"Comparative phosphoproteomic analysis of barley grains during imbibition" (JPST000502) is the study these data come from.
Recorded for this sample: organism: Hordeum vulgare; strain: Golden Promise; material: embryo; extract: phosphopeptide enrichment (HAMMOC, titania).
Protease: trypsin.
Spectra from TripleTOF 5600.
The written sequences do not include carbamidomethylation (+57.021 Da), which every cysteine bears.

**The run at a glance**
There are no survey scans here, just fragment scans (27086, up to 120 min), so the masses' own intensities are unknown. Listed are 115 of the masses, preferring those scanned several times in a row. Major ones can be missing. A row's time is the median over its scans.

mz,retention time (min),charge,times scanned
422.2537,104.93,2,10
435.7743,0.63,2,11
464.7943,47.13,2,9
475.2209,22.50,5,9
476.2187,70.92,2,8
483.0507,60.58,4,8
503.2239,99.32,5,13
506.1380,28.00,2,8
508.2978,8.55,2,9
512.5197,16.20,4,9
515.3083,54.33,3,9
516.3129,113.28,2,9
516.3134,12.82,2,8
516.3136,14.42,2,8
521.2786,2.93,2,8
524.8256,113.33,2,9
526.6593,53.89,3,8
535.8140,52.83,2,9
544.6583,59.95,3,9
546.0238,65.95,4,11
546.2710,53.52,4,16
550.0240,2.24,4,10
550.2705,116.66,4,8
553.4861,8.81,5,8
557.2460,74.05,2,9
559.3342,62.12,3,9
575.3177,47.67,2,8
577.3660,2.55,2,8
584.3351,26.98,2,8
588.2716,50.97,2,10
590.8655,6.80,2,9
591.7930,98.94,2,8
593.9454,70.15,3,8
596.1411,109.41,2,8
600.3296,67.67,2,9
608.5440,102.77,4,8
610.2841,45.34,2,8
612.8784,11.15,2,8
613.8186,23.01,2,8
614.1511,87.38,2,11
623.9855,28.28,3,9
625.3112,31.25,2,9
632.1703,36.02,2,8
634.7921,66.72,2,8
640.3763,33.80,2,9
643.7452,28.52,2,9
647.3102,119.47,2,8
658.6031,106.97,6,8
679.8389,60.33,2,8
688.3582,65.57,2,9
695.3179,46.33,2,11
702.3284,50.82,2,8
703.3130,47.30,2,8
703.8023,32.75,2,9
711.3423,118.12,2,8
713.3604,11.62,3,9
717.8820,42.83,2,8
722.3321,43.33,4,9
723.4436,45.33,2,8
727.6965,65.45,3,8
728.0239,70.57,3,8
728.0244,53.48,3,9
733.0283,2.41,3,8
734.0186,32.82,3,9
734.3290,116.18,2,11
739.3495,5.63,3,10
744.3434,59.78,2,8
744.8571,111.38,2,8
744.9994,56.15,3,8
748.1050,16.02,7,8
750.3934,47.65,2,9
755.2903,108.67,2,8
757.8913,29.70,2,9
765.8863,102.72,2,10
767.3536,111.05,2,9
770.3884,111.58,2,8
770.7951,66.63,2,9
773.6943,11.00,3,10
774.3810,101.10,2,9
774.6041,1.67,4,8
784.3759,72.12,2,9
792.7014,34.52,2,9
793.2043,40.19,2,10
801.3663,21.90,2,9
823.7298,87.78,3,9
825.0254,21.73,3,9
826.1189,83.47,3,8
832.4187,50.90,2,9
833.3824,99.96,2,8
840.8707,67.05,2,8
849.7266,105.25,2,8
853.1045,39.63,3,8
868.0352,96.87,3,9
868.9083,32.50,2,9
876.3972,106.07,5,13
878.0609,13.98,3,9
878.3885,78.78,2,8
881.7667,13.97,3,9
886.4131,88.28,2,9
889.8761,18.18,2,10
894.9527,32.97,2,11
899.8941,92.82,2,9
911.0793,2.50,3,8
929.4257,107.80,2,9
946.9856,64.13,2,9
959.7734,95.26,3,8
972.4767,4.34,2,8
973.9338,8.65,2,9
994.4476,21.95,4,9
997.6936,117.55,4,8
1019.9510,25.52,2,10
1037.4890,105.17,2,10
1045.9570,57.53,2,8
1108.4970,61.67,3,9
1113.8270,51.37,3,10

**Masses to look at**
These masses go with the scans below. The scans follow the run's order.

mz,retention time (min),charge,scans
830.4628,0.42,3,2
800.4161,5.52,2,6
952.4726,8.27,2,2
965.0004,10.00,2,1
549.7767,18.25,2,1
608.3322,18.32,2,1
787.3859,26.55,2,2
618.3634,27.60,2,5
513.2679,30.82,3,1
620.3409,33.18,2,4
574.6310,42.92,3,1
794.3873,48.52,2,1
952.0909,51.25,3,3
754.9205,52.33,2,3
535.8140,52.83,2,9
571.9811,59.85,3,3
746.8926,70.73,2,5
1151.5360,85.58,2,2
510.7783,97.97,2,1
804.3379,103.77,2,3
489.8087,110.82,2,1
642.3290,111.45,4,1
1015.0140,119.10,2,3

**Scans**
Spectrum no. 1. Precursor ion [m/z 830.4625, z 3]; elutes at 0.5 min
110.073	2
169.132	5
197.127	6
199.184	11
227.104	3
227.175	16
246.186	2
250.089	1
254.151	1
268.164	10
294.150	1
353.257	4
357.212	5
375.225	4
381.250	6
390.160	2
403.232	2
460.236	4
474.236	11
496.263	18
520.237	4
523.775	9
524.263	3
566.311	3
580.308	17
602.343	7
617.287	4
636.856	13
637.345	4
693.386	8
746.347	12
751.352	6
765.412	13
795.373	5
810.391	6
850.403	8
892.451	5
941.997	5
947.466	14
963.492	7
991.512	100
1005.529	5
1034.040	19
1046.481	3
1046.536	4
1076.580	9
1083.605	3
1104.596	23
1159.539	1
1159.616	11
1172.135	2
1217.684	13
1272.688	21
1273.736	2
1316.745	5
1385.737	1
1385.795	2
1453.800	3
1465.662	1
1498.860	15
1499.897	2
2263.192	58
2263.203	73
Potential peptides:
  LIPVALQEGDHVLLPEYGGLEVK, probability 0.99
Ion assignments: 246.186 is y2; 375.225 is y3; 602.343 is y6; 765.412 is y7; 991.512 is y9; 496.263 is y9++; 1104.596 is y10; 1217.684 is y11; 1316.745 is y12; 1453.800 is y13; 941.997 is y17++; 1034.040 is y19++; 2263.192 is y21; 227.175 is b2; 1272.688 is b12; 636.856 is b12++; 1385.795 is b13; 693.386 is b13++; 1498.860 is b14; 1172.135 is b22++; 357.212 is y3-H2O; 199.184 is a2; 169.132 is internal PV-CO; 197.127 is internal PV; 227.104 is internal PE; 268.164 is internal PVA; 381.250 is internal IPVA; 110.073 is imm(H)

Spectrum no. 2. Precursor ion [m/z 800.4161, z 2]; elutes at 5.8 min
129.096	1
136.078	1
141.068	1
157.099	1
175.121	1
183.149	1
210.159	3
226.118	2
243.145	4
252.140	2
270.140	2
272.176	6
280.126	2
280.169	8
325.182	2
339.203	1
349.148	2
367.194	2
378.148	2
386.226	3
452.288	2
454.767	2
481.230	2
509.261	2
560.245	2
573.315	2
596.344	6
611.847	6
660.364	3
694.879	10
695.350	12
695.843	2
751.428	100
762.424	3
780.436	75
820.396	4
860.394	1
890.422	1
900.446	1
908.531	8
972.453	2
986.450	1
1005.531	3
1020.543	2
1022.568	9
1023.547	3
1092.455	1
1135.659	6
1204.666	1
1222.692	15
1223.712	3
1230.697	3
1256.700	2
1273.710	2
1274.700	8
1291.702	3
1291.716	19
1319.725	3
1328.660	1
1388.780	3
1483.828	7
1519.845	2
Potential peptides:
  IPS(ph)SINKPSPINPR, probability 0.99
Ion assignments: 175.121 is y1; 272.176 is y2; 596.344 is y5; 780.436 is y7; 908.531 is y8; 454.767 is y8++; 1022.568 is y9; 1135.659 is y10; 1222.692 is y11; 611.847 is y11++; 695.350 is y12++; 378.148 is b3; 820.396 is b7; 1328.660 is b12; 762.424 is y7-H2O; 1005.531 is y9-NH3; 1204.666 is y11-H2O; 1291.716 is y12-H3PO4; 1388.780 is y13-H3PO4; 694.879 is y13-H3PO4++; 280.169 is b3-H3PO4; 367.194 is b4-H3PO4; 560.245 is b5-H2O; 1230.697 is b12-H3PO4; 183.149 is a2; 751.428 is precursor-H3PO4++; 243.145 is internal NK

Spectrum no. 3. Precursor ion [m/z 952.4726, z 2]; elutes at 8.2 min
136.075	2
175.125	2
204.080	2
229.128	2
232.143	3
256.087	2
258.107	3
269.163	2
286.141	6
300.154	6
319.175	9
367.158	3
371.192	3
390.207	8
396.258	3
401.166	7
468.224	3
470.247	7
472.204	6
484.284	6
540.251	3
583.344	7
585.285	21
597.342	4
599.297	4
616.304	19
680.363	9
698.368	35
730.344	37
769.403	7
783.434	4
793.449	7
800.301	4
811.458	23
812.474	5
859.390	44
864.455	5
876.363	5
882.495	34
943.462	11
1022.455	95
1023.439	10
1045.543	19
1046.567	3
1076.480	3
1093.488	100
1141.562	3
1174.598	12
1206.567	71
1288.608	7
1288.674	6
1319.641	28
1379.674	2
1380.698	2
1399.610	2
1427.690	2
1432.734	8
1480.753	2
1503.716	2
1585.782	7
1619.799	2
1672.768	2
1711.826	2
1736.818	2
Potential peptides:
  DVADALLLAYENPEASGR, probability 0.99
Ion assignments: 232.143 is y2; 319.175 is y3; 390.207 is y4; 616.304 is y6; 730.344 is y7; 859.390 is y8; 1022.455 is y9; 1093.488 is y10; 1206.567 is y11; 1319.641 is y12; 1432.734 is y13; 286.141 is b3; 401.166 is b4; 472.204 is b5; 585.285 is b6; 698.368 is b7; 811.458 is b8; 882.495 is b9; 1045.543 is b10; 1174.598 is b11; 1585.782 is b15; 1076.480 is y10-NH3; 680.363 is b7-H2O; 793.449 is b8-H2O; 1711.826 is b17-H2O; 943.462 is precursor-H2O++; 258.107 is internal ADA; 300.154 is internal DAL; 371.192 is internal ADAL; 136.075 is imm(Y)

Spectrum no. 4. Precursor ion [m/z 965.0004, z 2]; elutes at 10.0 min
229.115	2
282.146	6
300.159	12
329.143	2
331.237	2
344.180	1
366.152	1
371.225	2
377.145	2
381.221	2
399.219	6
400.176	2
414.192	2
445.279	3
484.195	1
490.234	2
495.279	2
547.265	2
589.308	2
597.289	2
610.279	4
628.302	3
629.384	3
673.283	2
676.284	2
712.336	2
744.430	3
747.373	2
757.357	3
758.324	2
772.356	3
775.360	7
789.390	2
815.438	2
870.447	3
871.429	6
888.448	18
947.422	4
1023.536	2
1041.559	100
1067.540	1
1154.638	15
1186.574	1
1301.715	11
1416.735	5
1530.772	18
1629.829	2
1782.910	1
Potential peptides:
  EVAVNDFLPAEDAINAIK, probability 0.99
Ion assignments: 331.237 is y3; 445.279 is y4; 744.430 is y7; 1041.559 is y10; 1154.638 is y11; 1301.715 is y12; 1416.735 is y13; 1530.772 is y14; 1629.829 is y15; 815.438 is y15++; 229.115 is b2; 300.159 is b3; 399.219 is b4; 628.302 is b6; 775.360 is b7; 888.448 is b8; 1782.910 is b17; 1023.536 is y10-H2O; 282.146 is b3-H2O; 381.221 is b4-H2O; 610.279 is b6-H2O; 757.357 is b7-H2O; 758.324 is b7-NH3; 870.447 is b8-H2O; 871.429 is b8-NH3; 747.373 is a7; 329.143 is internal VND; 377.145 is internal NDF; 490.234 is internal NDFL; 597.289 is internal PAEDAI

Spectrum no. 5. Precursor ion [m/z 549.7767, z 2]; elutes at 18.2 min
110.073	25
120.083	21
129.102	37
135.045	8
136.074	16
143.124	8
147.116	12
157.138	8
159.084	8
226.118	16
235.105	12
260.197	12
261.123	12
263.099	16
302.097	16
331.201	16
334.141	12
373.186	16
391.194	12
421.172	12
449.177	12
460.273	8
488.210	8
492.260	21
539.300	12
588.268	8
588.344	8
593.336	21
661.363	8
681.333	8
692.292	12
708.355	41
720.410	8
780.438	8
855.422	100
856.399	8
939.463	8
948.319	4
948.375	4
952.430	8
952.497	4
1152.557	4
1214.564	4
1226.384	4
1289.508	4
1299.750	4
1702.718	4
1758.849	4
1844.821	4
Potential peptides:
  DKFDGEFLK, probability 0.99
Ion assignments: 260.197 is y2; 593.336 is y5; 708.355 is y6; 855.422 is y7; 492.260 is y8++; 391.194 is b3; 692.292 is b6; 952.430 is b8; 129.102 is y1-H2O; 226.118 is b2-H2O; 373.186 is b3-H2O; 488.210 is b4-H2O; 302.097 is internal DGE; 334.141 is internal GEF; 120.083 is imm(F)

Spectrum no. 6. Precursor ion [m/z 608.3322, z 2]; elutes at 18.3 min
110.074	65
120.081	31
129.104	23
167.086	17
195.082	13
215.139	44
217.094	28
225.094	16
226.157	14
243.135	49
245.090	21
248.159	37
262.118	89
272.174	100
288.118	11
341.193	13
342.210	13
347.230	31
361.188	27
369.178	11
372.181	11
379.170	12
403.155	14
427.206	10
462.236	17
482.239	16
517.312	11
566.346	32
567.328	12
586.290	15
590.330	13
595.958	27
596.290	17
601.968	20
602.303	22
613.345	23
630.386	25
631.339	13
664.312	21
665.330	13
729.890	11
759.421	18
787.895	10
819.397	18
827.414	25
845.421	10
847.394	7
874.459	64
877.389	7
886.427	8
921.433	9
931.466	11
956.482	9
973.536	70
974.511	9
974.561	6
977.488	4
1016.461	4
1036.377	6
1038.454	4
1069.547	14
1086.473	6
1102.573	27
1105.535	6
Potential peptides:
  LEVDEIRVDK, probability 0.99
Ion assignments: 517.312 is y4; 630.386 is y5; 759.421 is y6; 874.459 is y7; 973.536 is y8; 1102.573 is y9; 243.135 is b2; 1069.547 is b9; 215.139 is a2

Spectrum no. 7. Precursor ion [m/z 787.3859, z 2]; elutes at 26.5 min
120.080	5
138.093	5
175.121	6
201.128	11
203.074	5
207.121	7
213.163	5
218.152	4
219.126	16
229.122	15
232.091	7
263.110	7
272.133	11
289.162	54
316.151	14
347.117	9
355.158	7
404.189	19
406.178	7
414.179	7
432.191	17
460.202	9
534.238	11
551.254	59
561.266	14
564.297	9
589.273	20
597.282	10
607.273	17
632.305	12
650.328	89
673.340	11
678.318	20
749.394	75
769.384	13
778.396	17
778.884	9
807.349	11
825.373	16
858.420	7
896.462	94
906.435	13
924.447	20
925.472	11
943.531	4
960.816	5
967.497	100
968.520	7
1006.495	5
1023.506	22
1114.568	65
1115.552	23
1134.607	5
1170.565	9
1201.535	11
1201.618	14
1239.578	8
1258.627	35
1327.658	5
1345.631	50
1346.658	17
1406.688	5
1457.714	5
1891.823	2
Potential peptides:
  DLSGSFAFVVFDNR, probability 0.99
Ion assignments: 175.121 is y1; 289.162 is y2; 404.189 is y3; 551.254 is y4; 650.328 is y5; 749.394 is y6; 896.462 is y7; 967.497 is y8; 1114.568 is y9; 1201.618 is y10; 1258.627 is y11; 1345.631 is y12; 673.340 is y12++; 229.122 is b2; 316.151 is b3; 460.202 is b5; 607.273 is b6; 678.318 is b7; 825.373 is b8; 924.447 is b9; 1023.506 is b10; 1170.565 is b11; 272.133 is y2-NH3; 534.238 is y4-NH3; 632.305 is y5-H2O; 1327.658 is y12-H2O; 355.158 is b4-H2O; 589.273 is b6-H2O; 906.435 is b9-H2O; 778.396 is precursor-H2O++; 778.884 is precursor-NH3++; 232.091 is internal SGS; 120.080 is imm(F)

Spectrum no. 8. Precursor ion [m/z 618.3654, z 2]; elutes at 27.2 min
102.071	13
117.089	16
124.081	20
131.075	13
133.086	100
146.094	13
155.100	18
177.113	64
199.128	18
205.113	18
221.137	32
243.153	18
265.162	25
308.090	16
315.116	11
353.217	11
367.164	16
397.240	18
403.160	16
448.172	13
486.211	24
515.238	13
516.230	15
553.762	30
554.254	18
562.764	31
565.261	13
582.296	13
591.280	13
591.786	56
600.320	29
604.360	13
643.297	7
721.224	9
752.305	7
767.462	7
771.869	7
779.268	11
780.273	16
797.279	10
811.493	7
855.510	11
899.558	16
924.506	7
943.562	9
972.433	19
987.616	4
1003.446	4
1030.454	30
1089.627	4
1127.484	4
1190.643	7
Potential peptides: not identified

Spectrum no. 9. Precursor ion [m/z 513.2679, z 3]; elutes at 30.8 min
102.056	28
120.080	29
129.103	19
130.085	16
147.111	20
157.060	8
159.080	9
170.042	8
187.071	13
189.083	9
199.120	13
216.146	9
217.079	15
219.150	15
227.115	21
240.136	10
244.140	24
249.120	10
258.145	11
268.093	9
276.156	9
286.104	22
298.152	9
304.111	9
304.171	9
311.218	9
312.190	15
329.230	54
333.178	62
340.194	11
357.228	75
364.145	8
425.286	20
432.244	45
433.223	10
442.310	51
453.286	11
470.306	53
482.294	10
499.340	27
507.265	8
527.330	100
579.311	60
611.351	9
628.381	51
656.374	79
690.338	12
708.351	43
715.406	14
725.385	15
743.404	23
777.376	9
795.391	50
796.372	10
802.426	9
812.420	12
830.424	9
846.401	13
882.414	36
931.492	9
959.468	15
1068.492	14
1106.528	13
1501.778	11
Potential peptides:
  RSLLGESSEFVGEK, probability 0.99
Ion assignments: 147.111 is y1; 276.156 is y2; 333.178 is y3; 432.244 is y4; 579.311 is y5; 708.351 is y6; 795.391 is y7; 882.414 is y8; 1068.492 is y10; 244.140 is b2; 357.228 is b3; 470.306 is b4; 527.330 is b5; 656.374 is b6; 743.404 is b7; 830.424 is b8; 959.468 is b9; 1106.528 is b10; 129.103 is y1-H2O; 130.085 is y1-NH3; 258.145 is y2-H2O; 690.338 is y6-H2O; 777.376 is y7-H2O; 227.115 is b2-NH3; 340.194 is b3-NH3; 453.286 is b4-NH3; 725.385 is b7-H2O; 812.420 is b8-H2O; 216.146 is a2; 329.230 is a3; 442.310 is a4; 715.406 is a7; 507.265 is precursor-H2O+++; 187.071 is internal GE; 217.079 is internal ES; 286.104 is internal ESS-H2O; 304.111 is internal ESS; 102.056 is imm(E); 120.080 is imm(F)

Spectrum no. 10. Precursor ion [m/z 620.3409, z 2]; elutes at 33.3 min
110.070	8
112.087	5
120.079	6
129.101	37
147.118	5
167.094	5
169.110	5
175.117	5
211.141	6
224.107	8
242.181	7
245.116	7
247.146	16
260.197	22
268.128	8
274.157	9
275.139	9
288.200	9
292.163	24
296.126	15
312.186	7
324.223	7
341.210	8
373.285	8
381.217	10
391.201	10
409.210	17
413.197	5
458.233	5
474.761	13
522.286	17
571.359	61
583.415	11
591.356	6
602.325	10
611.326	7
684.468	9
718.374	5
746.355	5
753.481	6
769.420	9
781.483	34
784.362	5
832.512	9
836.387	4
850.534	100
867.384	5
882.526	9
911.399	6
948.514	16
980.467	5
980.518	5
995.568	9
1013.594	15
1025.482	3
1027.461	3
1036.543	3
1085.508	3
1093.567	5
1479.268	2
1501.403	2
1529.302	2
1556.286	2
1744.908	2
Potential peptides:
  KYPS(ph)TPIILK, probability 0.80
  KYPST(ph)PIILK, probability 0.20
Ion assignments for the first candidate: 260.197 is y2; 373.285 is y3; 583.415 is y5; 684.468 is y6; 948.514 is y8; 474.761 is y8++; 292.163 is b2; 867.384 is b7; 980.467 is b8; 1093.567 is b9; 129.101 is y1-H2O; 753.481 is y7-H3PO4; 850.534 is y8-H3PO4; 1013.594 is y9-H3PO4; 274.157 is b2-H2O; 275.139 is b2-NH3; 458.233 is b4-H3PO4; 769.420 is b7-H3PO4; 882.526 is b8-H3PO4; 571.359 is precursor-H3PO4++; 611.326 is precursor-H2O++

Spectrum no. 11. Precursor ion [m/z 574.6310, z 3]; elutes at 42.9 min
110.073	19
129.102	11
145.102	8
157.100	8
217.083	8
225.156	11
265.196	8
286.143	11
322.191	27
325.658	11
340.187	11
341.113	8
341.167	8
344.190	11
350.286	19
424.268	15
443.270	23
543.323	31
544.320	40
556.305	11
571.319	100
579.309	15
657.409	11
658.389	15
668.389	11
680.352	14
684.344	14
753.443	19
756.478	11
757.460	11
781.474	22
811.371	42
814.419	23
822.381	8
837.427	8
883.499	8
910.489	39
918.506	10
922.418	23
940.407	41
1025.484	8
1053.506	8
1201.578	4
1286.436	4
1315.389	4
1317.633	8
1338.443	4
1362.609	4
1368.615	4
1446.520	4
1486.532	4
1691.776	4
Potential peptides:
  RVVSEPIEMTQEFR with an M+1 precursor, probability 0.75
Ion assignments: 322.191 is y2; 811.371 is y6; 940.407 is y7; 1053.506 is y8; 571.319 is b5; 910.489 is b8; 922.418 is y7-H2O; 424.268 is b4-H2O; 543.323 is a5; 340.187 is internal EPI

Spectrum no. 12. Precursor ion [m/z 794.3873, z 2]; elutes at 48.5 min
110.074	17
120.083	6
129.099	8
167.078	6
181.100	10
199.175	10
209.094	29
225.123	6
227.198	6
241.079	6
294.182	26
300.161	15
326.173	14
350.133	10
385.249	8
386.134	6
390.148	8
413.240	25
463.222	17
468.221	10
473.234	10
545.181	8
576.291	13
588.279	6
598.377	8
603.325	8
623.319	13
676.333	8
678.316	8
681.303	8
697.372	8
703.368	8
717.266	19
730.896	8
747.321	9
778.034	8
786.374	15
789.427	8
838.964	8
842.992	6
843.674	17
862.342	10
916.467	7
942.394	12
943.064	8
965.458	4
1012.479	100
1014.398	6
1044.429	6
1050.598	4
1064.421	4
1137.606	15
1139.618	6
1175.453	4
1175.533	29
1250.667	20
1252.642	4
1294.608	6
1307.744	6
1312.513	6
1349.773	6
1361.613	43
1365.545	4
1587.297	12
Potential peptides:
  ILGEYPEYSQFNK, probability 0.90
Ion assignments: 623.319 is y5; 786.374 is y6; 1012.479 is y8; 1175.533 is y9; 588.279 is y9++; 1361.613 is y11; 681.303 is y11++; 413.240 is b4; 965.458 is b8; 350.133 is internal GEY; 463.222 is internal LGEY; 120.083 is imm(F)

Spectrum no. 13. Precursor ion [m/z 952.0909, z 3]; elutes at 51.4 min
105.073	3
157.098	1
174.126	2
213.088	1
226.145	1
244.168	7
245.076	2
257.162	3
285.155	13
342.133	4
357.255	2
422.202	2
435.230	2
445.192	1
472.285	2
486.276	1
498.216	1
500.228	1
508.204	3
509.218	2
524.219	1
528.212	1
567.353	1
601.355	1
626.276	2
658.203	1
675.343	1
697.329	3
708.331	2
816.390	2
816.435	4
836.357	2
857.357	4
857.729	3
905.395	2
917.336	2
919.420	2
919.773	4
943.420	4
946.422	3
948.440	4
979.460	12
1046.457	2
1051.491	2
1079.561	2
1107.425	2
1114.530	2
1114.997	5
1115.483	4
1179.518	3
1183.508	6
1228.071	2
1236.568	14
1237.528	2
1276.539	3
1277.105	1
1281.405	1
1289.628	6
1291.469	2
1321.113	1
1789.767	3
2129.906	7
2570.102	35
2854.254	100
Potential peptides:
  VGQPDEVSFSGASHS(ph)PNVYSQEDLPK, probability 0.55
  VGQPDEVSFSGAS(ph)HSPNVYSQEDLPK, probability 0.15
  VGQPDEVSFS(ph)GASHSPNVYSQEDLPK, probability 0.10
  VGQPDEVS(ph)FSGASHSPNVYSQEDLPK, probability 0.05
Ion assignments for the first candidate: 244.168 is y2; 357.255 is y3; 472.285 is y4; 979.460 is y8; 1289.628 is y11; 2129.906 is y19; 1114.997 is y20++; 1179.518 is y21++; 2570.102 is y23; 157.098 is b2; 285.155 is b3; 626.276 is b6; 1236.568 is y23-H3PO4++; 1276.539 is y23-H2O++; 708.331 is b7-NH3; 257.162 is a3; 919.420 is precursor-H3PO4+++; 946.422 is precursor-NH3+++; 2854.254 is precursor; 508.204 is internal YSQE

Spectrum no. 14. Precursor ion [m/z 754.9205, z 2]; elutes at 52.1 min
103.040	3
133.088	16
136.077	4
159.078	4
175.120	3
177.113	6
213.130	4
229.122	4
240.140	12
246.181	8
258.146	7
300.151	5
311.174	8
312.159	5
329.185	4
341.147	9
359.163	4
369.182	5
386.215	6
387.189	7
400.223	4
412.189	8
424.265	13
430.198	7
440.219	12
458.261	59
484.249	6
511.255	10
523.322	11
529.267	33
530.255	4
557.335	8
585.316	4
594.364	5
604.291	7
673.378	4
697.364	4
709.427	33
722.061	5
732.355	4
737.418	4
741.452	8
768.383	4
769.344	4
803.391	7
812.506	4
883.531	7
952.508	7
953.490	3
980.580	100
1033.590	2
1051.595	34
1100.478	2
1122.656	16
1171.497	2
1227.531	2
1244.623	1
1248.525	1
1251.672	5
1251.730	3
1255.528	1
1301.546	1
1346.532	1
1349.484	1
Potential peptides:
  SAVEAAPAAALVPDVK, probability 0.99
Ion assignments: 246.181 is y2; 458.261 is y4; 557.335 is y5; 741.452 is y7; 883.531 is y9; 980.580 is y10; 1122.656 is y12; 1251.672 is y13; 159.078 is b2; 258.146 is b3; 387.189 is b4; 529.267 is b6; 697.364 is b8; 768.383 is b9; 952.508 is b11; 1051.595 is b12; 1033.590 is y11-H2O; 369.182 is b4-H2O; 440.219 is b5-H2O; 511.255 is b6-H2O; 311.174 is internal AAPA; 312.159 is internal VPD; 523.322 is internal PAAALV

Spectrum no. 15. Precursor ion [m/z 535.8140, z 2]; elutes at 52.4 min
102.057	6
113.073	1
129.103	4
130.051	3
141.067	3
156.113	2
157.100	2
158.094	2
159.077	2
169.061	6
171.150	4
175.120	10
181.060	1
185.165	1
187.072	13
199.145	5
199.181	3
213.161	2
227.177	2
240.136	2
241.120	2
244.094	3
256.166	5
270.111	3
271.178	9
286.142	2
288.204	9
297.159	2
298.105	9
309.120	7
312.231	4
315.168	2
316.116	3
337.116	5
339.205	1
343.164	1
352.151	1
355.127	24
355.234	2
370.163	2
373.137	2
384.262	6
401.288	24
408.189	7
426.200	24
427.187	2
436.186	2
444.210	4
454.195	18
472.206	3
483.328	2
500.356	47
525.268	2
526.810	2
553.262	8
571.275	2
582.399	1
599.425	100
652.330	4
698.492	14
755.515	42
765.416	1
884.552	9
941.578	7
Potential peptides:
  EGEGVVVLLR, probability 0.99
Ion assignments: 175.120 is y1; 288.204 is y2; 401.288 is y3; 500.356 is y4; 599.425 is y5; 698.492 is y6; 755.515 is y7; 884.552 is y8; 941.578 is y9; 187.072 is b2; 316.116 is b3; 373.137 is b4; 472.206 is b5; 571.275 is b6; 158.094 is y1-NH3; 271.178 is y2-NH3; 384.262 is y3-NH3; 483.328 is y4-NH3; 582.399 is y5-NH3; 169.061 is b2-H2O; 298.105 is b3-H2O; 355.127 is b4-H2O; 454.195 is b5-H2O; 553.262 is b6-H2O; 652.330 is b7-H2O; 765.416 is b8-H2O; 159.077 is a2; 444.210 is a5; 526.810 is precursor-H2O++; 171.150 is internal VV-CO; 185.165 is internal VL-CO; 199.145 is internal VV; 199.181 is internal LL-CO; 213.161 is internal VL; 227.177 is internal LL; 244.094 is internal GEG; 256.166 is internal GVV; 286.142 is internal EGV; 312.231 is internal VVL; 343.164 is internal GEGV; 355.234 is internal GVVV

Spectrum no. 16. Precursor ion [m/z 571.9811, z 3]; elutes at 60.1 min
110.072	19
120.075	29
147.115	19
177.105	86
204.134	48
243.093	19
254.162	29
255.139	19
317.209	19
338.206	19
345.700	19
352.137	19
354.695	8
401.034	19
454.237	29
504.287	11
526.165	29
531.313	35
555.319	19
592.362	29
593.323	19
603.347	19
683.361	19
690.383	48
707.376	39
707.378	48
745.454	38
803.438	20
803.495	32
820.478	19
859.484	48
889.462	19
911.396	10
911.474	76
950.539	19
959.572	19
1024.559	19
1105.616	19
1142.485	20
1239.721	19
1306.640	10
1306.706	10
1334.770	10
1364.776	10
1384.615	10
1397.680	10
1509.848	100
Potential peptides:
  GFPRPQLDISATNIGK, probability 0.90
Ion assignments: 147.115 is y1; 204.134 is y2; 603.347 is y6; 690.383 is y7; 1509.848 is y14; 683.361 is b6; 911.474 is b8; 1024.559 is b9; 177.105 is a2; 592.362 is internal PRPQL

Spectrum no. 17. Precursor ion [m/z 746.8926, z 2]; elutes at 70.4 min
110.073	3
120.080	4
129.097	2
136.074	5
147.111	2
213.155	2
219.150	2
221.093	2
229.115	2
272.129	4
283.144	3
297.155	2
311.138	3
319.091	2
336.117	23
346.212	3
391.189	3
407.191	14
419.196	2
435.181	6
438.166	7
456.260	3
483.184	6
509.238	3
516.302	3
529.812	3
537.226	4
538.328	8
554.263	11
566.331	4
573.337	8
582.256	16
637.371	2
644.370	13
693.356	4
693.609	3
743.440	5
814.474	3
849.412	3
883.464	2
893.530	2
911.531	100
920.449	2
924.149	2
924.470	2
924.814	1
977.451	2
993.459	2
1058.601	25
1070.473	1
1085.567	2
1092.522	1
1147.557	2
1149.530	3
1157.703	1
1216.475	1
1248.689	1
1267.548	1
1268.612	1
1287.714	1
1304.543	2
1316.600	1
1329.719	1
Potential peptides:
  YGDVFPAVAGGLAQK, probability 0.99
Ion assignments: 147.111 is y1; 346.212 is y3; 573.337 is y6; 644.370 is y7; 743.440 is y8; 814.474 is y9; 911.531 is y10; 1058.601 is y11; 529.812 is y11++; 1329.719 is y14; 221.093 is b2; 336.117 is b3; 435.181 is b4; 582.256 is b5; 849.412 is b8; 920.449 is b9; 1147.557 is b12; 407.191 is a4; 554.263 is a5; 120.080 is imm(F); 136.074 is imm(Y)

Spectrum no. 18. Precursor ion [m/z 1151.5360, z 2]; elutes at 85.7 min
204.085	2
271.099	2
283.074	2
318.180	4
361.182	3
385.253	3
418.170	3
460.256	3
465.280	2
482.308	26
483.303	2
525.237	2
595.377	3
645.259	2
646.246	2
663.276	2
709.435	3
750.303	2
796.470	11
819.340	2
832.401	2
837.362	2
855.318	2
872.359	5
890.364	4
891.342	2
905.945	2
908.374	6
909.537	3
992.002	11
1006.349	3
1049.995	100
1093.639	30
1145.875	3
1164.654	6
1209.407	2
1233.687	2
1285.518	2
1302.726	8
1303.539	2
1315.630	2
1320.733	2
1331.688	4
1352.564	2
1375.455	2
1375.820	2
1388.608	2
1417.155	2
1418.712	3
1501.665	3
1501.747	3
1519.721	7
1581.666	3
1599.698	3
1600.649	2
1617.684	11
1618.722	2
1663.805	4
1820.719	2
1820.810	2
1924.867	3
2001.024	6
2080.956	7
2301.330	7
Potential peptides: unidentified

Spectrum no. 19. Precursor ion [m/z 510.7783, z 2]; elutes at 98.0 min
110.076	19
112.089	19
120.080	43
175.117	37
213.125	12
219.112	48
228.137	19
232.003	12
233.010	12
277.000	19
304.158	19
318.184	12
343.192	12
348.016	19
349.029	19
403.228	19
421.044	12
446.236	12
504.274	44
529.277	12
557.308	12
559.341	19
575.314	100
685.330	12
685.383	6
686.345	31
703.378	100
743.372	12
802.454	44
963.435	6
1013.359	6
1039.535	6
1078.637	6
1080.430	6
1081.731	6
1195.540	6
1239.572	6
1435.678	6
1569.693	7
Potential peptides:
  AFVQATVER, probability 0.99
Ion assignments: 175.117 is y1; 304.158 is y2; 403.228 is y3; 504.274 is y4; 575.314 is y5; 703.378 is y6; 802.454 is y7; 219.112 is b2; 318.184 is b3; 446.236 is b4; 557.308 is y5-H2O; 686.345 is y6-NH3; 120.080 is imm(F)

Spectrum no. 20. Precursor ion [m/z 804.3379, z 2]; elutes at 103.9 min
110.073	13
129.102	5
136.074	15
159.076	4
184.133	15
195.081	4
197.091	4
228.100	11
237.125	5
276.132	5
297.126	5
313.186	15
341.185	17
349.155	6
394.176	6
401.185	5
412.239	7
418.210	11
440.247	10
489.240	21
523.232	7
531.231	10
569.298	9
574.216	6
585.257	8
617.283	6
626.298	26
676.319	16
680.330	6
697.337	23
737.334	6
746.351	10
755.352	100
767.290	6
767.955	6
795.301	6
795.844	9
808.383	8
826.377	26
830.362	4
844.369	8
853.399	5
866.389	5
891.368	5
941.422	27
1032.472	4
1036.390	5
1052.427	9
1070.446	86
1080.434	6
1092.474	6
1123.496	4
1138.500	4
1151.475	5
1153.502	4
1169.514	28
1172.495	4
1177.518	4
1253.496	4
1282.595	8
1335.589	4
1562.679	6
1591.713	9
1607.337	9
Potential peptides:
  TGS(ph)LVEDEAHANER, probability 0.95
Ion assignments: 489.240 is y4; 626.298 is y5; 697.337 is y6; 826.377 is y7; 1070.446 is y9; 1169.514 is y10; 585.257 is y10++; 1282.595 is y11; 159.076 is b2; 1052.427 is y9-H2O; 676.319 is y12-H3PO4++; 228.100 is b3-H3PO4; 440.247 is b5-H3PO4; 1335.589 is b13-H3PO4; 755.352 is precursor-H3PO4++; 110.073 is imm(H)

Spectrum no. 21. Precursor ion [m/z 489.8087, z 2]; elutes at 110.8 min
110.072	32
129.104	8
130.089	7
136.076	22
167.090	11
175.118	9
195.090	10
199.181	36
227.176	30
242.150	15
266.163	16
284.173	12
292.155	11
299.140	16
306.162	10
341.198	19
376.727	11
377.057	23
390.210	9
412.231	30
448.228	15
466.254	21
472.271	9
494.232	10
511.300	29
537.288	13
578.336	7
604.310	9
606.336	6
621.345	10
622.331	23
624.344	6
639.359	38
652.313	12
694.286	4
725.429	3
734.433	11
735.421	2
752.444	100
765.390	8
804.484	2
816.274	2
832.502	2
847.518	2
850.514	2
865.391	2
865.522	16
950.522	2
Potential peptides:
  LLLQVAGHK, probability 0.99
Ion assignments: 284.173 is y2; 341.198 is y3; 412.231 is y4; 511.300 is y5; 639.359 is y6; 752.444 is y7; 376.727 is y7++; 865.522 is y8; 227.176 is b2; 832.502 is b8; 266.163 is y2-H2O; 622.331 is y6-NH3; 735.421 is y7-NH3; 199.181 is a2; 195.090 is internal GH; 242.150 is internal LQ; 110.072 is imm(H)

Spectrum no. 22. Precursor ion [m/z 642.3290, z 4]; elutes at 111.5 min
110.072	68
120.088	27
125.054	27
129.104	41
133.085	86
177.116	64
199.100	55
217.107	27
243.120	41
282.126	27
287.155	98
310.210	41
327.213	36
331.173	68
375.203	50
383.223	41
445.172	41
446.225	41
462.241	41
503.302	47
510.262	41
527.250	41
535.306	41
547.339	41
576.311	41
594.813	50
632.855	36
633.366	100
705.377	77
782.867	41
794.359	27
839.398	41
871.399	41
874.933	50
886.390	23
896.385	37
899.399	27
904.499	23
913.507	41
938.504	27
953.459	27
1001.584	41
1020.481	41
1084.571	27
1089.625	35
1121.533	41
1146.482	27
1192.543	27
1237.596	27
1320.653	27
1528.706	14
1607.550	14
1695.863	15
Potential peptides:
  NIIHGSDGPETAKDEIALWFQPK, probability 0.90
Ion assignments: 705.377 is y5; 535.306 is b5; 446.225 is b9++; 1020.481 is b10; 1121.533 is b11; 1192.543 is b12; 1320.653 is b13; 782.867 is b15++; 839.398 is b16++; 874.933 is b17++; 129.104 is y1-H2O; 110.072 is imm(H)

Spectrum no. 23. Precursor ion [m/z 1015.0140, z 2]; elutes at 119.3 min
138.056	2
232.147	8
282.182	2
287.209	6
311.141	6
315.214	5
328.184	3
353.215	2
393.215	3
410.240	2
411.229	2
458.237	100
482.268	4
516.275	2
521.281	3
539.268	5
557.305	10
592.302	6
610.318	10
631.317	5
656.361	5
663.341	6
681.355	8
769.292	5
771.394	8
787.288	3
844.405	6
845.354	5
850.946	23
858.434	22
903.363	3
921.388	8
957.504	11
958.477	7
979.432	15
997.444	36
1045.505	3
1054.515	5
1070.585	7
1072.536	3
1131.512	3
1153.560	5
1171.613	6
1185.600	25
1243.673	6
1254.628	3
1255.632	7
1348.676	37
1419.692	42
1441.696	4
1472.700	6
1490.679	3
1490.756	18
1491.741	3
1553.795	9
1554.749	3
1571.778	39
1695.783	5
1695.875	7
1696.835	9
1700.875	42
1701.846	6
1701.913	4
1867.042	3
Potential peptides:
  EAQPLAAYDIVSDVVPEGR, probability 0.99
Ion assignments: 458.237 is y4; 557.305 is y5; 656.361 is y6; 771.394 is y7; 858.434 is y8; 957.504 is y9; 1070.585 is y10; 1185.600 is y11; 1348.676 is y12; 1419.692 is y13; 1490.756 is y14; 1700.875 is y16; 850.946 is y16++; 610.318 is b6; 681.355 is b7; 844.405 is b8; 1072.536 is b10; 1171.613 is b11; 1472.700 is b14; 1571.778 is b15; 311.141 is b3-H2O; 521.281 is b5-H2O; 592.302 is b6-H2O; 663.341 is b7-H2O; 1054.515 is b10-H2O; 1553.795 is b15-H2O; 1554.749 is b15-NH3; 282.182 is internal PLA; 328.184 is internal DIV; 353.215 is internal PLAA; 410.240 is internal AQPL

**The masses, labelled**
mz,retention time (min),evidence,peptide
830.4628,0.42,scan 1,LIPVALQEGDHVLLPEYGGLEVK
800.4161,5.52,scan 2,IPS(ph)SINKPSPINPR
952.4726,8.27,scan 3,DVADALLLAYENPEASGR
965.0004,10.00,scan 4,EVAVNDFLPAEDAINAIK
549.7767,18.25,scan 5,DKFDGEFLK
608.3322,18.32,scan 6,LEVDEIRVDK
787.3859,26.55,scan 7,DLSGSFAFVVFDNR
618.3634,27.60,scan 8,unknown
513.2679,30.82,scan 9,RSLLGESSEFVGEK
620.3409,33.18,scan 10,KYPS(ph)TPIILK (site uncertain)
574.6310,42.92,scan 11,RVVSEPIEMTQEFR with an M+1 precursor (uncertain)
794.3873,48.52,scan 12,ILGEYPEYSQFNK
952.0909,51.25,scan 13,VGQPDEVSFSGASHS(ph)PNVYSQEDLPK (site uncertain)
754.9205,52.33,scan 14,SAVEAAPAAALVPDVK
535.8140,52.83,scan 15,EGEGVVVLLR
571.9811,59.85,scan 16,GFPRPQLDISATNIGK
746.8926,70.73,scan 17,YGDVFPAVAGGLAQK
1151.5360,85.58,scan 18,unknown
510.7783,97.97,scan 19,AFVQATVER
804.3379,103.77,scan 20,TGS(ph)LVEDEAHANER
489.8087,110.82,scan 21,LLLQVAGHK
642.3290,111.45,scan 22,NIIHGSDGPETAKDEIALWFQPK
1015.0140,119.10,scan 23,EAQPLAAYDIVSDVVPEGR